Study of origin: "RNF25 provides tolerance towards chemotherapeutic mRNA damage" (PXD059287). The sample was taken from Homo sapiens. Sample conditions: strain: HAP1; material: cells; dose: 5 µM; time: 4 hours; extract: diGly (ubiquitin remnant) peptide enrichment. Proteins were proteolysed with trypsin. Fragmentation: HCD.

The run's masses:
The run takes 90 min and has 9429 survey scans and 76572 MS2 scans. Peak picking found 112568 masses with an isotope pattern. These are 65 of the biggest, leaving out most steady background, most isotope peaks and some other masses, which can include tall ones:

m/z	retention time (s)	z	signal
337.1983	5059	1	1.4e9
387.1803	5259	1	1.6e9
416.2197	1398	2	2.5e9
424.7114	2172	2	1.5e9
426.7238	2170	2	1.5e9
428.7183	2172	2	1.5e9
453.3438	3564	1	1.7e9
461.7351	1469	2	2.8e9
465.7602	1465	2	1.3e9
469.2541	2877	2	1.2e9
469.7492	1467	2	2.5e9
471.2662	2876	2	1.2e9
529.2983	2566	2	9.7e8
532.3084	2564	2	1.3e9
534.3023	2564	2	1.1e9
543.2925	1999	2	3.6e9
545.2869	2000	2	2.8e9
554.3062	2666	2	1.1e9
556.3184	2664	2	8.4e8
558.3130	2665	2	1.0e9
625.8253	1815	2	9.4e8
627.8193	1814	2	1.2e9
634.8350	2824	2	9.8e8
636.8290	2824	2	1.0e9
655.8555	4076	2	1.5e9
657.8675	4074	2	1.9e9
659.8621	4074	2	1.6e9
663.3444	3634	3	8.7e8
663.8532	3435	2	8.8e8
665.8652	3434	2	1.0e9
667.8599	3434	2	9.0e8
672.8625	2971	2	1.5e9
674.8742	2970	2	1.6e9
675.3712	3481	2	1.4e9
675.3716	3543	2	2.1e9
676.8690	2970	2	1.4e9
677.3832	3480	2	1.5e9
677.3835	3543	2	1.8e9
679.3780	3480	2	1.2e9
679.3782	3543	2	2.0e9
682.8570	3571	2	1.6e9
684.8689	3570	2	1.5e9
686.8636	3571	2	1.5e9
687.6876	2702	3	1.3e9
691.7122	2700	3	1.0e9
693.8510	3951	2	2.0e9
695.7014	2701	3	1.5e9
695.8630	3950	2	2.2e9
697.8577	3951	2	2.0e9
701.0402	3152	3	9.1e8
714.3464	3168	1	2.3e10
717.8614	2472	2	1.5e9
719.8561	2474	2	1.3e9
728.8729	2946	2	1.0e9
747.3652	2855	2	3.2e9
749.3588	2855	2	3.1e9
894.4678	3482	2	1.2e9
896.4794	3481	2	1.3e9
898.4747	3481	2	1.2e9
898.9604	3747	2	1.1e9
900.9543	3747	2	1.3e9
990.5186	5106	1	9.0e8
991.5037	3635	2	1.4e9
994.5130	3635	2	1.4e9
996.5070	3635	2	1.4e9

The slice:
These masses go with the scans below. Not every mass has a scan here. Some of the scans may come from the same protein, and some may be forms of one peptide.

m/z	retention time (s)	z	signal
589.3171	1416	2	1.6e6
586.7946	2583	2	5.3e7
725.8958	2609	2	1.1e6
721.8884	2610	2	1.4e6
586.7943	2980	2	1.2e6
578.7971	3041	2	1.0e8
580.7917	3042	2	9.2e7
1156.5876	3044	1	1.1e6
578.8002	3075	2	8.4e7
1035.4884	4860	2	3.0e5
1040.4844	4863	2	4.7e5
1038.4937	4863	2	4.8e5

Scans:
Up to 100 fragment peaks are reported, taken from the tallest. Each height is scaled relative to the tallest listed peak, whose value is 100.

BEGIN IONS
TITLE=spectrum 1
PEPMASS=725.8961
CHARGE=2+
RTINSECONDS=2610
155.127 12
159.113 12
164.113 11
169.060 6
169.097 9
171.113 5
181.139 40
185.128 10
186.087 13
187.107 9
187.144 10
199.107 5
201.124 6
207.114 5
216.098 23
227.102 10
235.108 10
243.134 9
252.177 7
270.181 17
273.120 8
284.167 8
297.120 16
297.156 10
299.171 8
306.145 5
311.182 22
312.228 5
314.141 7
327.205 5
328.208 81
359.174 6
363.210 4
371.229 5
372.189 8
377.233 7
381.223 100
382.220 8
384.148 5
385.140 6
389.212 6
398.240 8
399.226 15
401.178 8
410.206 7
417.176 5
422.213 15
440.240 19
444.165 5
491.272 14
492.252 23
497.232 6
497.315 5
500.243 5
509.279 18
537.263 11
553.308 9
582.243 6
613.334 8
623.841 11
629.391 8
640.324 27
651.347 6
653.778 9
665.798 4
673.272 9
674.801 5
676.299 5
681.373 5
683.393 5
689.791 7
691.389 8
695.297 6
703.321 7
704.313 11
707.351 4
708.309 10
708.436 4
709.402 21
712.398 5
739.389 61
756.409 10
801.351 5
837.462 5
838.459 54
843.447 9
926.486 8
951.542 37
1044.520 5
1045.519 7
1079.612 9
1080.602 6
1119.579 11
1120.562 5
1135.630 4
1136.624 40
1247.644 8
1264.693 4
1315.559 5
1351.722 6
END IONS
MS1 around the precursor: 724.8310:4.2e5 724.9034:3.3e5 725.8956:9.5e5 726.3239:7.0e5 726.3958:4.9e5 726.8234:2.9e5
Shortlist: {"VSQGQLVVMQPEK(+8.01)": 0.99}
Peak assignments:
| m/z | ion |
|---|---|
| 155.127 | y1 |
| 159.113 | a2 |
| 169.097 | b2-H2O |
| 186.087 | int QG |
| 187.107 | b2 |
| 199.107 | int PE-CO |
| 216.098 | int SQ |
| 227.102 | int PE |
| 273.120 | int SQG |
| 284.167 | y2 |
| 297.156 | b3-H2O |
| 299.171 | int GQL |
| 312.228 | int LVV |
| 359.174 | int VMQ |
| 363.210 | y3-H2O |
| 372.189 | b4 |
| 381.223 | y3 |
| 398.240 | int GQLV |
| 401.178 | int SQGQ |
| 491.272 | y4-H2O |
| 492.252 | y4-NH3 |
| 500.243 | b5 |
| 509.279 | y4 |
| 613.334 | b6 |
| 623.841 | y11-H2O^2 |
| 640.324 | y5 |
| 712.398 | b7 |
| 739.389 | y6 |
| 838.459 | y7 |
| 951.542 | y8 |
| 1079.612 | y9 |
| 1119.579 | y10-NH3 |
| 1136.624 | y10 |
| 1247.644 | y11-NH3 |
| 1264.693 | y11 |
| 1351.722 | y12 |

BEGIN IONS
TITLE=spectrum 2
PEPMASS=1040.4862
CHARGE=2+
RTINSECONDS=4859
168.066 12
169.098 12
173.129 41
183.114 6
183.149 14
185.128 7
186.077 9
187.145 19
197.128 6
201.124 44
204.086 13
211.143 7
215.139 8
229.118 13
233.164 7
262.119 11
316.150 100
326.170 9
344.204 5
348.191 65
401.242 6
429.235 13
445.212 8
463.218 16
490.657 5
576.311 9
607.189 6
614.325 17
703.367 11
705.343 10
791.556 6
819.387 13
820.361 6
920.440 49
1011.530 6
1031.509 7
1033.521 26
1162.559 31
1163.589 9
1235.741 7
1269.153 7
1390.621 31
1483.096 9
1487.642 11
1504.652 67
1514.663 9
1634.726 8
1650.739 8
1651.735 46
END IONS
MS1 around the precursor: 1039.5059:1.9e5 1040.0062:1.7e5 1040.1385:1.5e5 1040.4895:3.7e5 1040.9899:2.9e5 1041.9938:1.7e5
Shortlist: {"SLDLFNC[+125.0477]EITNLEDYR[+10.0083]": 0.90}
Peak assignments:
| m/z | ion |
|---|---|
| 173.129 | a2 |
| 183.114 | b2-H2O |
| 185.128 | y1 |
| 187.145 | int IT-CO |
| 197.128 | int IT-H2O |
| 201.124 | b2 |
| 215.139 | int IT |
| 229.118 | int LD |
| 262.119 | int FN |
| 316.150 | b3 |
| 348.191 | y2 |
| 401.242 | a4 |
| 429.235 | b4 |
| 445.212 | y3-H2O |
| 463.218 | y3 |
| 705.343 | y5 |
| 819.387 | y6 |
| 920.440 | y7 |
| 1033.521 | y8 |
| 1162.559 | y9 |
| 1390.621 | y10 |
| 1487.642 | y11-NH3 |
| 1504.652 | y11 |
| 1651.735 | y12 |

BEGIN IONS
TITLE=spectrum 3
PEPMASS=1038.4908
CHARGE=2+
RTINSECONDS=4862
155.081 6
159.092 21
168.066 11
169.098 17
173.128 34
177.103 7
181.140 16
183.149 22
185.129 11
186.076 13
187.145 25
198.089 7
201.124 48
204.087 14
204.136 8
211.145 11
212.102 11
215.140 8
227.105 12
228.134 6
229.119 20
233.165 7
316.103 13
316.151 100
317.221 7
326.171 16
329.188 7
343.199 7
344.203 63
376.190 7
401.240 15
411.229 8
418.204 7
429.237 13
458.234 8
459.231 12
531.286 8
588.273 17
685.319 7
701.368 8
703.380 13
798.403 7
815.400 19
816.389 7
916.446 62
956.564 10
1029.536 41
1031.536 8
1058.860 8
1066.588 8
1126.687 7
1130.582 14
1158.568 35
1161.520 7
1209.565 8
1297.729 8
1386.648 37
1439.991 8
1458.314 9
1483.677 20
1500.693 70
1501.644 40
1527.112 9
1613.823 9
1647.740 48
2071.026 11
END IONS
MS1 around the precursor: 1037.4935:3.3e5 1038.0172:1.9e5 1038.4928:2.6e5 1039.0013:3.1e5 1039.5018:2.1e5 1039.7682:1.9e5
Relative to scan 2, this peptide measures about 3.99 Da lighter. Shared peaks include scan 2's b2, b3 and b4. Shifted by that mass: that scan's y1 to 181.140, y2 to 344.203, y3 to 459.231, y5 to 701.368, y6 to 815.400.
Shortlist: {"SLDLFNC[+125.0477]EITNLEDYR[+6.0201]": 0.90}
Peak assignments:
| m/z | ion |
|---|---|
| 173.128 | a2 |
| 181.140 | y1 |
| 187.145 | int IT-CO |
| 201.124 | b2 |
| 215.140 | int IT |
| 228.134 | int NL |
| 229.119 | int LD |
| 316.151 | b3 |
| 344.203 | y2 |
| 376.190 | int DLF |
| 401.240 | a4 |
| 411.229 | b4-H2O |
| 429.237 | b4 |
| 459.231 | y3 |
| 588.273 | y4 |
| 685.319 | y10-NH3^2 |
| 701.368 | y5 |
| 815.400 | y6 |
| 916.446 | y7 |
| 1029.536 | y8 |
| 1158.568 | y9 |
| 1386.648 | y10 |
| 1500.693 | y11 |
| 1647.740 | y12 |

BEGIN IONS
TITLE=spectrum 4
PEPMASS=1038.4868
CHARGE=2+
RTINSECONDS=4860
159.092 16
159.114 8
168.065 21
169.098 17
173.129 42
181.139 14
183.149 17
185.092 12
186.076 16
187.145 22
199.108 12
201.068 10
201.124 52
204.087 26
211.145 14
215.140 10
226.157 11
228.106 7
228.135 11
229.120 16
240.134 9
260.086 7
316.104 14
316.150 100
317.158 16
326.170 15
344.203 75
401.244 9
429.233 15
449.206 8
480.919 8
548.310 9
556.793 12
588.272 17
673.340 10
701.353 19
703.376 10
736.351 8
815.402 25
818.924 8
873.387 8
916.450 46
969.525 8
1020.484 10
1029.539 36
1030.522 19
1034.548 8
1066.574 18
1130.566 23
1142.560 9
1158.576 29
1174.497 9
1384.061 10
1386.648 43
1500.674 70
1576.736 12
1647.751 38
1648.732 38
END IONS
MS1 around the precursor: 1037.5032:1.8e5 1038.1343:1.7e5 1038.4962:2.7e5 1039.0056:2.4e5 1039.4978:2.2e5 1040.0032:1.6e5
Same precursor as scan 3 and at about the same time. Shared peaks include scan 3's y5, y6, y7, y8, y9, y10, y11 and y12.
Shortlist: {"SLDLFNC[+125.0477]EITNLEDYR[+6.0201]": 0.90}
Peak assignments:
| m/z | ion |
|---|---|
| 173.129 | a2 |
| 181.139 | y1 |
| 187.145 | int IT-CO |
| 201.124 | b2 |
| 215.140 | int IT |
| 228.135 | int NL |
| 229.120 | int LD |
| 316.150 | b3 |
| 344.203 | y2 |
| 429.233 | b4 |
| 588.272 | y4 |
| 701.353 | y5 |
| 815.402 | y6 |
| 916.450 | y7 |
| 1029.539 | y8 |
| 1158.576 | y9 |
| 1386.648 | y10 |
| 1500.674 | y11 |
| 1647.751 | y12 |

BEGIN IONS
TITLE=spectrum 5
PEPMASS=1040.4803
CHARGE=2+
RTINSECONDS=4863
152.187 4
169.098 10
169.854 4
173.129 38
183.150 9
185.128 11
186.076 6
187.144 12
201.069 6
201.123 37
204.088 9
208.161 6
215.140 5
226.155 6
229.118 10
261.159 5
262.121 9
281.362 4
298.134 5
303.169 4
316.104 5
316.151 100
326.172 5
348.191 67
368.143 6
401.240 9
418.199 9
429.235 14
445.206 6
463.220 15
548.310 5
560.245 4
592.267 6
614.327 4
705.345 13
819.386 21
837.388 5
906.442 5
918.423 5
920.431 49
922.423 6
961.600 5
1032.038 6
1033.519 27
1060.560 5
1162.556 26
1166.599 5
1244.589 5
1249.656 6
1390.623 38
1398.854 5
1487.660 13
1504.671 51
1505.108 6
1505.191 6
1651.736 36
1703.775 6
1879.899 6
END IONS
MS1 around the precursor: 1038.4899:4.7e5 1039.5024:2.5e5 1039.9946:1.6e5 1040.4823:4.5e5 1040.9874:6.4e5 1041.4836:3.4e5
The same precursor as scan 2 and at about the same time. The peaks in common include scan 2's y5, y6, y7, y8, y9, y10, y11 and y12.
Shortlist: {"SLDLFNC[+125.0477]EITNLEDYR[+10.0083]": 0.90}
Peak assignments:
| m/z | ion |
|---|---|
| 173.129 | a2 |
| 185.128 | y1 |
| 187.144 | int IT-CO |
| 201.123 | b2 |
| 215.140 | int IT |
| 229.118 | int LD |
| 261.159 | int LF |
| 262.121 | int FN |
| 316.151 | b3 |
| 348.191 | y2 |
| 401.240 | a4 |
| 429.235 | b4 |
| 445.206 | y3-H2O |
| 463.220 | y3 |
| 592.267 | y4 |
| 705.345 | y5 |
| 819.386 | y6 |
| 920.431 | y7 |
| 1033.519 | y8 |
| 1162.556 | y9 |
| 1390.623 | y10 |
| 1504.671 | y11 |
| 1651.736 | y12 |

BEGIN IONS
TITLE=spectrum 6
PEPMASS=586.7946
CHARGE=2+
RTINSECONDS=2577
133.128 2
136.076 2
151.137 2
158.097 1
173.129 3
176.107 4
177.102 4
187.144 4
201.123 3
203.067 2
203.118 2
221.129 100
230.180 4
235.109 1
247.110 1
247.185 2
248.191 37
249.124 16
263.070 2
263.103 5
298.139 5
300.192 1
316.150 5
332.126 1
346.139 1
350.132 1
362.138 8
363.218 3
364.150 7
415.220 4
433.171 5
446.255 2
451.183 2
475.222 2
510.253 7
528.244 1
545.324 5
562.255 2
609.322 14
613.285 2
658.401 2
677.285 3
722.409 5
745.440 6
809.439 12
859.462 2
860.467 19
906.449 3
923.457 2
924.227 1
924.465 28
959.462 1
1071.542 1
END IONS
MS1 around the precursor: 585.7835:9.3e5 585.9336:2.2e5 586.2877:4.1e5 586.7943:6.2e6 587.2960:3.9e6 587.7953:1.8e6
Shortlist: {"TFDSIVM(+15.99)DPK(+4.03)": 0.99}
Peak assignments:
| m/z | ion |
|---|---|
| 133.128 | y1-H2O |
| 151.137 | y1 |
| 173.129 | int SI-CO |
| 201.123 | int SI |
| 203.067 | int DS |
| 221.129 | a2 |
| 230.180 | y2-H2O |
| 235.109 | int FD-CO |
| 247.110 | int VM(+15.99) |
| 248.191 | y2 |
| 249.124 | b2 |
| 263.070 | int M(+15.99)D |
| 263.103 | int FD |
| 298.139 | int DSI-H2O |
| 300.192 | int SIV |
| 316.150 | int DSI |
| 332.126 | int FDS-H2O |
| 346.139 | b3-H2O |
| 350.132 | int FDS |
| 362.138 | int VM(+15.99)D |
| 363.218 | y3 |
| 364.150 | b3 |
| 415.220 | int DSIV |
| 433.171 | b4-H2O |
| 446.255 | y4-CH4SO |
| 451.183 | b4 |
| 475.222 | int IVM(+15.99)D |
| 510.253 | y4 |
| 545.324 | y5-CH4SO |
| 609.322 | y5 |
| 722.409 | y6 |
| 745.440 | y7-CH4SO |
| 809.439 | y7 |
| 860.467 | y8-CH4SO |
| 906.449 | y8-H2O |
| 924.465 | y8 |
| 1071.542 | y9 |

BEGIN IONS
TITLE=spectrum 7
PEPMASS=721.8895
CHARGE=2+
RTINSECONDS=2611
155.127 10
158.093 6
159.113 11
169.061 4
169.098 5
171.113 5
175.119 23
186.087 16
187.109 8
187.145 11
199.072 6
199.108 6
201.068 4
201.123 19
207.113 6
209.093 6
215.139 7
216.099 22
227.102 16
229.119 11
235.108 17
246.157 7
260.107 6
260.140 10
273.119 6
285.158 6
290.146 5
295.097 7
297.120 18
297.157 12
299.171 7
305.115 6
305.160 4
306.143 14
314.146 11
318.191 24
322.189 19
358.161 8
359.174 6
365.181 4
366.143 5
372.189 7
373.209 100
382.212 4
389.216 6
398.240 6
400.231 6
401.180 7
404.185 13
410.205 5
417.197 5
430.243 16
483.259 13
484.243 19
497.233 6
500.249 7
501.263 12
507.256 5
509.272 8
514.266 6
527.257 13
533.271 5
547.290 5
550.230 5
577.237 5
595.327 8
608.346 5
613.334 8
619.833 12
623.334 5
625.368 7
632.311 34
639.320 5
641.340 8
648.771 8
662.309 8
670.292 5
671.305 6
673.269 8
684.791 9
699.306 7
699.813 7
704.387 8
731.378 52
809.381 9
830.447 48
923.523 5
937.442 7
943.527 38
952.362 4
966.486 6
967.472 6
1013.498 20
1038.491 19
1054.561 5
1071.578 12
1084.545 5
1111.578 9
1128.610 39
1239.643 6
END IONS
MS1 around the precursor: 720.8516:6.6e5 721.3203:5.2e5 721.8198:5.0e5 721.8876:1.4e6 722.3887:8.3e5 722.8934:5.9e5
Compared with scan 1, this peptide measures about 8.01 Da lighter. The peaks in common include that scan's b2, b4, b5 and b6. Shifted by that mass: scan 1's y3 to 373.209, y4 to 501.263, y5 to 632.311, y6 to 731.378, y7 to 830.447.
Shortlist: {"VSQGQLVVMQPEK": 0.99}
Peak assignments:
| m/z | ion |
|---|---|
| 158.093 | int QG-CO |
| 159.113 | a2 |
| 169.098 | b2-H2O |
| 186.087 | int QG |
| 187.109 | b2 |
| 199.108 | int PE-CO |
| 209.093 | int PE-H2O |
| 216.099 | int SQ |
| 227.102 | int PE |
| 260.107 | int MQ |
| 273.119 | int SQG |
| 297.157 | b3-H2O |
| 299.171 | int GQL |
| 314.146 | int QGQ |
| 359.174 | int VMQ |
| 372.189 | b4 |
| 373.209 | y3 |
| 398.240 | int GQLV |
| 401.180 | int SQGQ |
| 483.259 | y4-H2O |
| 484.243 | y4-NH3 |
| 500.249 | b5 |
| 501.263 | y4 |
| 595.327 | b6-H2O |
| 613.334 | b6 |
| 619.833 | y11-H2O^2 |
| 632.311 | y5 |
| 731.378 | y6 |
| 830.447 | y7 |
| 943.527 | y8 |
| 1054.561 | y9-NH3 |
| 1071.578 | y9 |
| 1111.578 | y10-NH3 |
| 1128.610 | y10 |
| 1239.643 | y11-NH3 |

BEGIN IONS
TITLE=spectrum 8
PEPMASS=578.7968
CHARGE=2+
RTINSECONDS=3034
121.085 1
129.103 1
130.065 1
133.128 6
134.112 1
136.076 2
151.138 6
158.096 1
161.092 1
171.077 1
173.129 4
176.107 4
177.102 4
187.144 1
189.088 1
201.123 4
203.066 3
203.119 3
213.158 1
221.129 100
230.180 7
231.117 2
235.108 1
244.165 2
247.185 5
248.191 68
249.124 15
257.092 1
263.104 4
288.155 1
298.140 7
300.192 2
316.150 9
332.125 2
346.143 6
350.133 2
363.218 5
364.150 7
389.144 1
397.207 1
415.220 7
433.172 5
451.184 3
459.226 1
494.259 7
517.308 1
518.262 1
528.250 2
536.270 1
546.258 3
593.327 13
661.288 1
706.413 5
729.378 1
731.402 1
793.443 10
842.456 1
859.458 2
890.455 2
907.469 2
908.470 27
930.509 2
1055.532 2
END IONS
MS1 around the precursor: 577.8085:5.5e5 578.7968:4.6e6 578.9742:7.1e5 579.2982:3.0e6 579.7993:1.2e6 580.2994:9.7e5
Compared with scan 6, the neutral mass is about 16.00 Da lighter. Shared peaks include that scan's b2, b3, b4, y1, y2 and y3. Shifted by that mass: that scan's y4 to 494.259, y5 to 593.327, y6 to 706.413, y7 to 793.443, y8 to 908.470.
Shortlist: {"TFDSIVMDPK(+4.03)": 0.99}
Peak assignments:
| m/z | ion |
|---|---|
| 133.128 | y1-H2O |
| 134.112 | y1-NH3 |
| 151.138 | y1 |
| 173.129 | int SI-CO |
| 201.123 | int SI |
| 203.066 | int DS |
| 203.119 | int VM-CO |
| 213.158 | int IV |
| 221.129 | a2 |
| 230.180 | y2-H2O |
| 231.117 | int VM |
| 235.108 | int FD-CO |
| 248.191 | y2 |
| 249.124 | b2 |
| 263.104 | int FD |
| 298.140 | int DSI-H2O |
| 300.192 | int SIV |
| 316.150 | int DSI |
| 332.125 | int FDS-H2O |
| 346.143 | b3-H2O |
| 350.133 | int FDS |
| 363.218 | y3 |
| 364.150 | b3 |
| 415.220 | int DSIV |
| 433.172 | b4-H2O |
| 451.184 | b4 |
| 459.226 | int IVMD |
| 494.259 | y4 |
| 546.258 | b5-H2O |
| 593.327 | y5 |
| 706.413 | y6 |
| 793.443 | y7 |
| 890.455 | y8-H2O |
| 908.470 | y8 |
| 1055.532 | y9 |

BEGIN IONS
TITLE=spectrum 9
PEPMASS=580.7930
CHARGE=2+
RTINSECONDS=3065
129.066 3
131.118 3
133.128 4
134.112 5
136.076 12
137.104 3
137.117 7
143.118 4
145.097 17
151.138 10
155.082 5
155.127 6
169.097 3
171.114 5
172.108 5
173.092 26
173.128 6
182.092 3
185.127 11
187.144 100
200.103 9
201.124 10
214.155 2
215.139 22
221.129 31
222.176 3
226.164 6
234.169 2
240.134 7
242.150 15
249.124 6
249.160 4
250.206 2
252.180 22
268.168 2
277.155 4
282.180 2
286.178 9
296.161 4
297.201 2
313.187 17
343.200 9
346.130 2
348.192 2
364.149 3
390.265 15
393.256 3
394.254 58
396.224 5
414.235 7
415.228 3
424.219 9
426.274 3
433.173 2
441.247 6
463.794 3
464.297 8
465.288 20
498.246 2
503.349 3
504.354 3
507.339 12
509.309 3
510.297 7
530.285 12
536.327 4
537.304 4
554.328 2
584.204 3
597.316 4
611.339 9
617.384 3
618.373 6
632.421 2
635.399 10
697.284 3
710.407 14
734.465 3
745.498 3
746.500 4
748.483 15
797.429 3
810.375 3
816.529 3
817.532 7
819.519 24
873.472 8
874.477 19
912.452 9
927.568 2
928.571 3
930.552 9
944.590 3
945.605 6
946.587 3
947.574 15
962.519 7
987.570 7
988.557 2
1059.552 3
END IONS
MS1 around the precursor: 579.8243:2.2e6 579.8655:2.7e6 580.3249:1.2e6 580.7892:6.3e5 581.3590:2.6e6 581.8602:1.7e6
Against scan 8, this peptide measures about 3.99 Da heavier. Recurring here: that scan's b2 and b3. Shifted by that mass: that scan's y1 to 155.127, y2 to 252.180, y4 to 498.246, y5 to 597.316, y6 to 710.407.
Shortlist: {"TFDSIVMDPK(+8.01)": 0.90}
Peak assignments:
| m/z | ion |
|---|---|
| 137.117 | y1-H2O |
| 155.127 | y1 |
| 221.129 | a2 |
| 234.169 | y2-H2O |
| 249.124 | b2 |
| 252.180 | y2 |
| 364.149 | b3 |
| 433.173 | b4-H2O |
| 498.246 | y4 |
| 597.316 | y5 |
| 710.407 | y6 |
| 797.429 | y7 |
| 912.452 | y8 |

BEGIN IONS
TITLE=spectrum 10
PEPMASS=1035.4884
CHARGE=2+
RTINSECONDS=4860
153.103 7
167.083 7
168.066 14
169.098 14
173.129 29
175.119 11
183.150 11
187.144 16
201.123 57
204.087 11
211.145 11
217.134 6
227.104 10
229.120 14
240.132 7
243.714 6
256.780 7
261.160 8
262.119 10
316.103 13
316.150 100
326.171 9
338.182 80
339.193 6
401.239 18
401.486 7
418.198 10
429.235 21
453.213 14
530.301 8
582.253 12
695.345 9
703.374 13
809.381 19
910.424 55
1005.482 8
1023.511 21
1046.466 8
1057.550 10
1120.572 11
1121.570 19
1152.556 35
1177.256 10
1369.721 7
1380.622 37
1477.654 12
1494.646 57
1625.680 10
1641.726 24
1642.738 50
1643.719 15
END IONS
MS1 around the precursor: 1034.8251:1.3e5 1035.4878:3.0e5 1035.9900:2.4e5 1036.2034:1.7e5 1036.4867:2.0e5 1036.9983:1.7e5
Relative to scan 4, the neutral mass is about 6.00 Da lighter. The peaks in common include scan 4's b2, b3 and b4. Moved by the same mass: that scan's y5 to 695.345, y9 to 1152.556, y10 to 1380.622, y11 to 1494.646, y12 to 1641.726.
Shortlist: {"SLDLFNC[+125.0477]EITNLEDYR": 0.90}
Peak assignments:
| m/z | ion |
|---|---|
| 173.129 | a2 |
| 175.119 | y1 |
| 201.123 | b2 |
| 229.120 | int LD |
| 261.160 | int LF |
| 262.119 | int FN |
| 316.150 | b3 |
| 338.182 | y2 |
| 401.239 | a4 |
| 429.235 | b4 |
| 453.213 | y3 |
| 582.253 | y4 |
| 695.345 | y5 |
| 809.381 | y6 |
| 910.424 | y7 |
| 1023.511 | y8 |
| 1152.556 | y9 |
| 1380.622 | y10 |
| 1494.646 | y11 |
| 1641.726 | y12 |

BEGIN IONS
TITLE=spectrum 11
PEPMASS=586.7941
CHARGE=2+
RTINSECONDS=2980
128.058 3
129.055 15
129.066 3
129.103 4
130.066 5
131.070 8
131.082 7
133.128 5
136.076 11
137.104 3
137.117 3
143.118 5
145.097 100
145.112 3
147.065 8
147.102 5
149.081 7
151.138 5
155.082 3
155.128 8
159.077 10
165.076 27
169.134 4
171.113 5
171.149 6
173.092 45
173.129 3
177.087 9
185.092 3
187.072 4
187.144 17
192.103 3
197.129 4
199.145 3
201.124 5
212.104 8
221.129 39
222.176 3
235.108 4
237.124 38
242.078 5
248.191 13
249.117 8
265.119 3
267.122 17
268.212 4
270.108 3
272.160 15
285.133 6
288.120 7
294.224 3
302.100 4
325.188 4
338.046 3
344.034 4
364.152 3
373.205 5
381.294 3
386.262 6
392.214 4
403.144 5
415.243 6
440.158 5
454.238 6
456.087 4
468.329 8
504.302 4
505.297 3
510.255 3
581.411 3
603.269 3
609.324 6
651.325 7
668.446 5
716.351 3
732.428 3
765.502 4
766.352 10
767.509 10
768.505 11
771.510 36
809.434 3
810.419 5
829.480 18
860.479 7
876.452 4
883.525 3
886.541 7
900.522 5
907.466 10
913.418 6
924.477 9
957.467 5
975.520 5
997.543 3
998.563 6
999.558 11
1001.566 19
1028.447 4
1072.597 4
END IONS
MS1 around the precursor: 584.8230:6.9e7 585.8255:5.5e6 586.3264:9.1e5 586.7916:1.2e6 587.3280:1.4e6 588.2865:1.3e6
The same precursor as scan 6, but 7 min later. Shared peaks include scan 6's b3, y1, y2, y4, y5 and y7.
Shortlist: {"TFDSIVM(+15.99)DPK(+4.03)": 0.55}
Peak assignments:
| m/z | ion |
|---|---|
| 133.128 | y1-H2O |
| 151.138 | y1 |
| 221.129 | a2 |
| 248.191 | y2 |
| 364.152 | b3 |
| 510.255 | y4 |
| 609.324 | y5 |
| 809.434 | y7 |

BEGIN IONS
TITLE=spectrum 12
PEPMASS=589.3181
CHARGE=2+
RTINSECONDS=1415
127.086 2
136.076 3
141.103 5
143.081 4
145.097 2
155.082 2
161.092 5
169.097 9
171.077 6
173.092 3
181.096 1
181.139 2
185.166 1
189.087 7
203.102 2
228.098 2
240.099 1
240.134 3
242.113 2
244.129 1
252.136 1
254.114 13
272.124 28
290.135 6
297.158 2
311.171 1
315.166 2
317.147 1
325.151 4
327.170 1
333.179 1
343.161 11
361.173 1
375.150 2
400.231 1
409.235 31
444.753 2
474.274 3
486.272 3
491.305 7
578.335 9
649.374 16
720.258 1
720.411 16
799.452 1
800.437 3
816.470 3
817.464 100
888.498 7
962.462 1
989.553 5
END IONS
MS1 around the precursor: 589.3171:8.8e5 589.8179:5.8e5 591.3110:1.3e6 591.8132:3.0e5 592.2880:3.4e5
Shortlist: {"TSTAPAASPNVR(+6.02)": 0.99}
Peak assignments:
| m/z | ion |
|---|---|
| 141.103 | int AP-CO |
| 143.081 | int AA |
| 145.097 | int TA-CO |
| 155.082 | int TA-H2O |
| 161.092 | a2 |
| 169.097 | int AP |
| 171.077 | b2-H2O |
| 173.092 | int TA |
| 181.139 | y1 |
| 189.087 | b2 |
| 240.134 | int APA |
| 272.124 | b3-H2O |
| 290.135 | b3 |
| 311.171 | int PNV |
| 333.179 | a4 |
| 343.161 | b4-H2O |
| 361.173 | b4 |
| 400.231 | y8-H2O^2 |
| 409.235 | y8^2 |
| 444.753 | y9^2 |
| 474.274 | y4-NH3 |
| 486.272 | y10-H2O^2 |
| 491.305 | y4 |
| 578.335 | y5 |
| 649.374 | y6 |
| 720.411 | y7 |
| 799.452 | y8-H2O |
| 800.437 | y8-NH3 |
| 817.464 | y8 |
| 888.498 | y9 |
| 989.553 | y10 |

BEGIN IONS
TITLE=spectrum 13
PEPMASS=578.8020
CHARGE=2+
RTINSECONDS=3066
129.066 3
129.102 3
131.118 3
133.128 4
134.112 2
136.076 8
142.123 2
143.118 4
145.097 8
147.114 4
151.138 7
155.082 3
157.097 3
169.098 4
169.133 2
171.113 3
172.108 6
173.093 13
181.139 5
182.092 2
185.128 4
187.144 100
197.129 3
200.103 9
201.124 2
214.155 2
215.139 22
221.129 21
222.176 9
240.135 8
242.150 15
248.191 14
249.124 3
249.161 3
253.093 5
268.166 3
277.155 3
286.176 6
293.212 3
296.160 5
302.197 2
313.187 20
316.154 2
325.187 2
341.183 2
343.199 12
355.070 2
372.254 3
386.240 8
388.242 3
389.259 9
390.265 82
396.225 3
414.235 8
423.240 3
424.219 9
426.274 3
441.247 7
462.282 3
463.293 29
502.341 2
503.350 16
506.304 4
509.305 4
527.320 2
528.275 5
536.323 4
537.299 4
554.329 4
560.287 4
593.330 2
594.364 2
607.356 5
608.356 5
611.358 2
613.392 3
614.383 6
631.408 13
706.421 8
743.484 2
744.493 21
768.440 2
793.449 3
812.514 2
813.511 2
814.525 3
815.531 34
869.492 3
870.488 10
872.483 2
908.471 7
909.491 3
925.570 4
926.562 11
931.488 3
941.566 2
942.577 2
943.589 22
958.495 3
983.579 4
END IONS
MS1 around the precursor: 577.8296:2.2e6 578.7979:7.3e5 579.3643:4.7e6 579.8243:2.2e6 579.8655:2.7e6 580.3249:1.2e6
Same precursor as scan 8. Recurring here: scan 8's b2, y1, y2, y5, y6, y7 and y8.
Shortlist: {"TFDSIVMDPK(+4.03)": 0.80}
Peak assignments:
| m/z | ion |
|---|---|
| 133.128 | y1-H2O |
| 134.112 | y1-NH3 |
| 151.138 | y1 |
| 221.129 | a2 |
| 248.191 | y2 |
| 249.124 | b2 |
| 528.275 | y9^2 |
| 593.330 | y5 |
| 706.421 | y6 |
| 793.449 | y7 |
| 908.471 | y8 |

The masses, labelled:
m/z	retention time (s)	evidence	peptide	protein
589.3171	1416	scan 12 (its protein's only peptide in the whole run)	TSTAPAASPNVR(+6.02)	PC (rests on one peptide)
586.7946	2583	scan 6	TFDSIVM(+15.99)DPK(+4.03)	PDIA4
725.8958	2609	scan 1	VSQGQLVVMQPEK(+8.01)	PDIA4
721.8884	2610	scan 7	VSQGQLVVMQPEK	PDIA4
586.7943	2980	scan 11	TFDSIVM(+15.99)DPK(+4.03) (uncertain)	PDIA4, if the peptide is right
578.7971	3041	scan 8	TFDSIVMDPK(+4.03)	PDIA4
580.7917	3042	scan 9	TFDSIVMDPK(+8.01)	PDIA4
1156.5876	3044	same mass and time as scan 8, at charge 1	TFDSIVMDPK(+4.03)	PDIA4
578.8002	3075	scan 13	TFDSIVMDPK(+4.03) (uncertain)	PDIA4, if the peptide is right
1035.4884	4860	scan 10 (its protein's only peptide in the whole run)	SLDLFNC[+125.0477]EITNLEDYR	ANP32E (rests on one peptide)
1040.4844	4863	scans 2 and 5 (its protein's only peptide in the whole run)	SLDLFNC[+125.0477]EITNLEDYR[+10.0083]	ANP32E (rests on one peptide)
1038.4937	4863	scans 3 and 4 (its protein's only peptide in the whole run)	SLDLFNC[+125.0477]EITNLEDYR[+6.0201]	ANP32E (rests on one peptide)

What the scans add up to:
- Scans 1, 6, 7, 8 and 9: 2 peptides of Protein disulfide-isomerase A4 (PDIA4, P13667). These scans cover residues 350-362 and 534-543 of its 645 residues. Scans 11 and 13 may belong here too.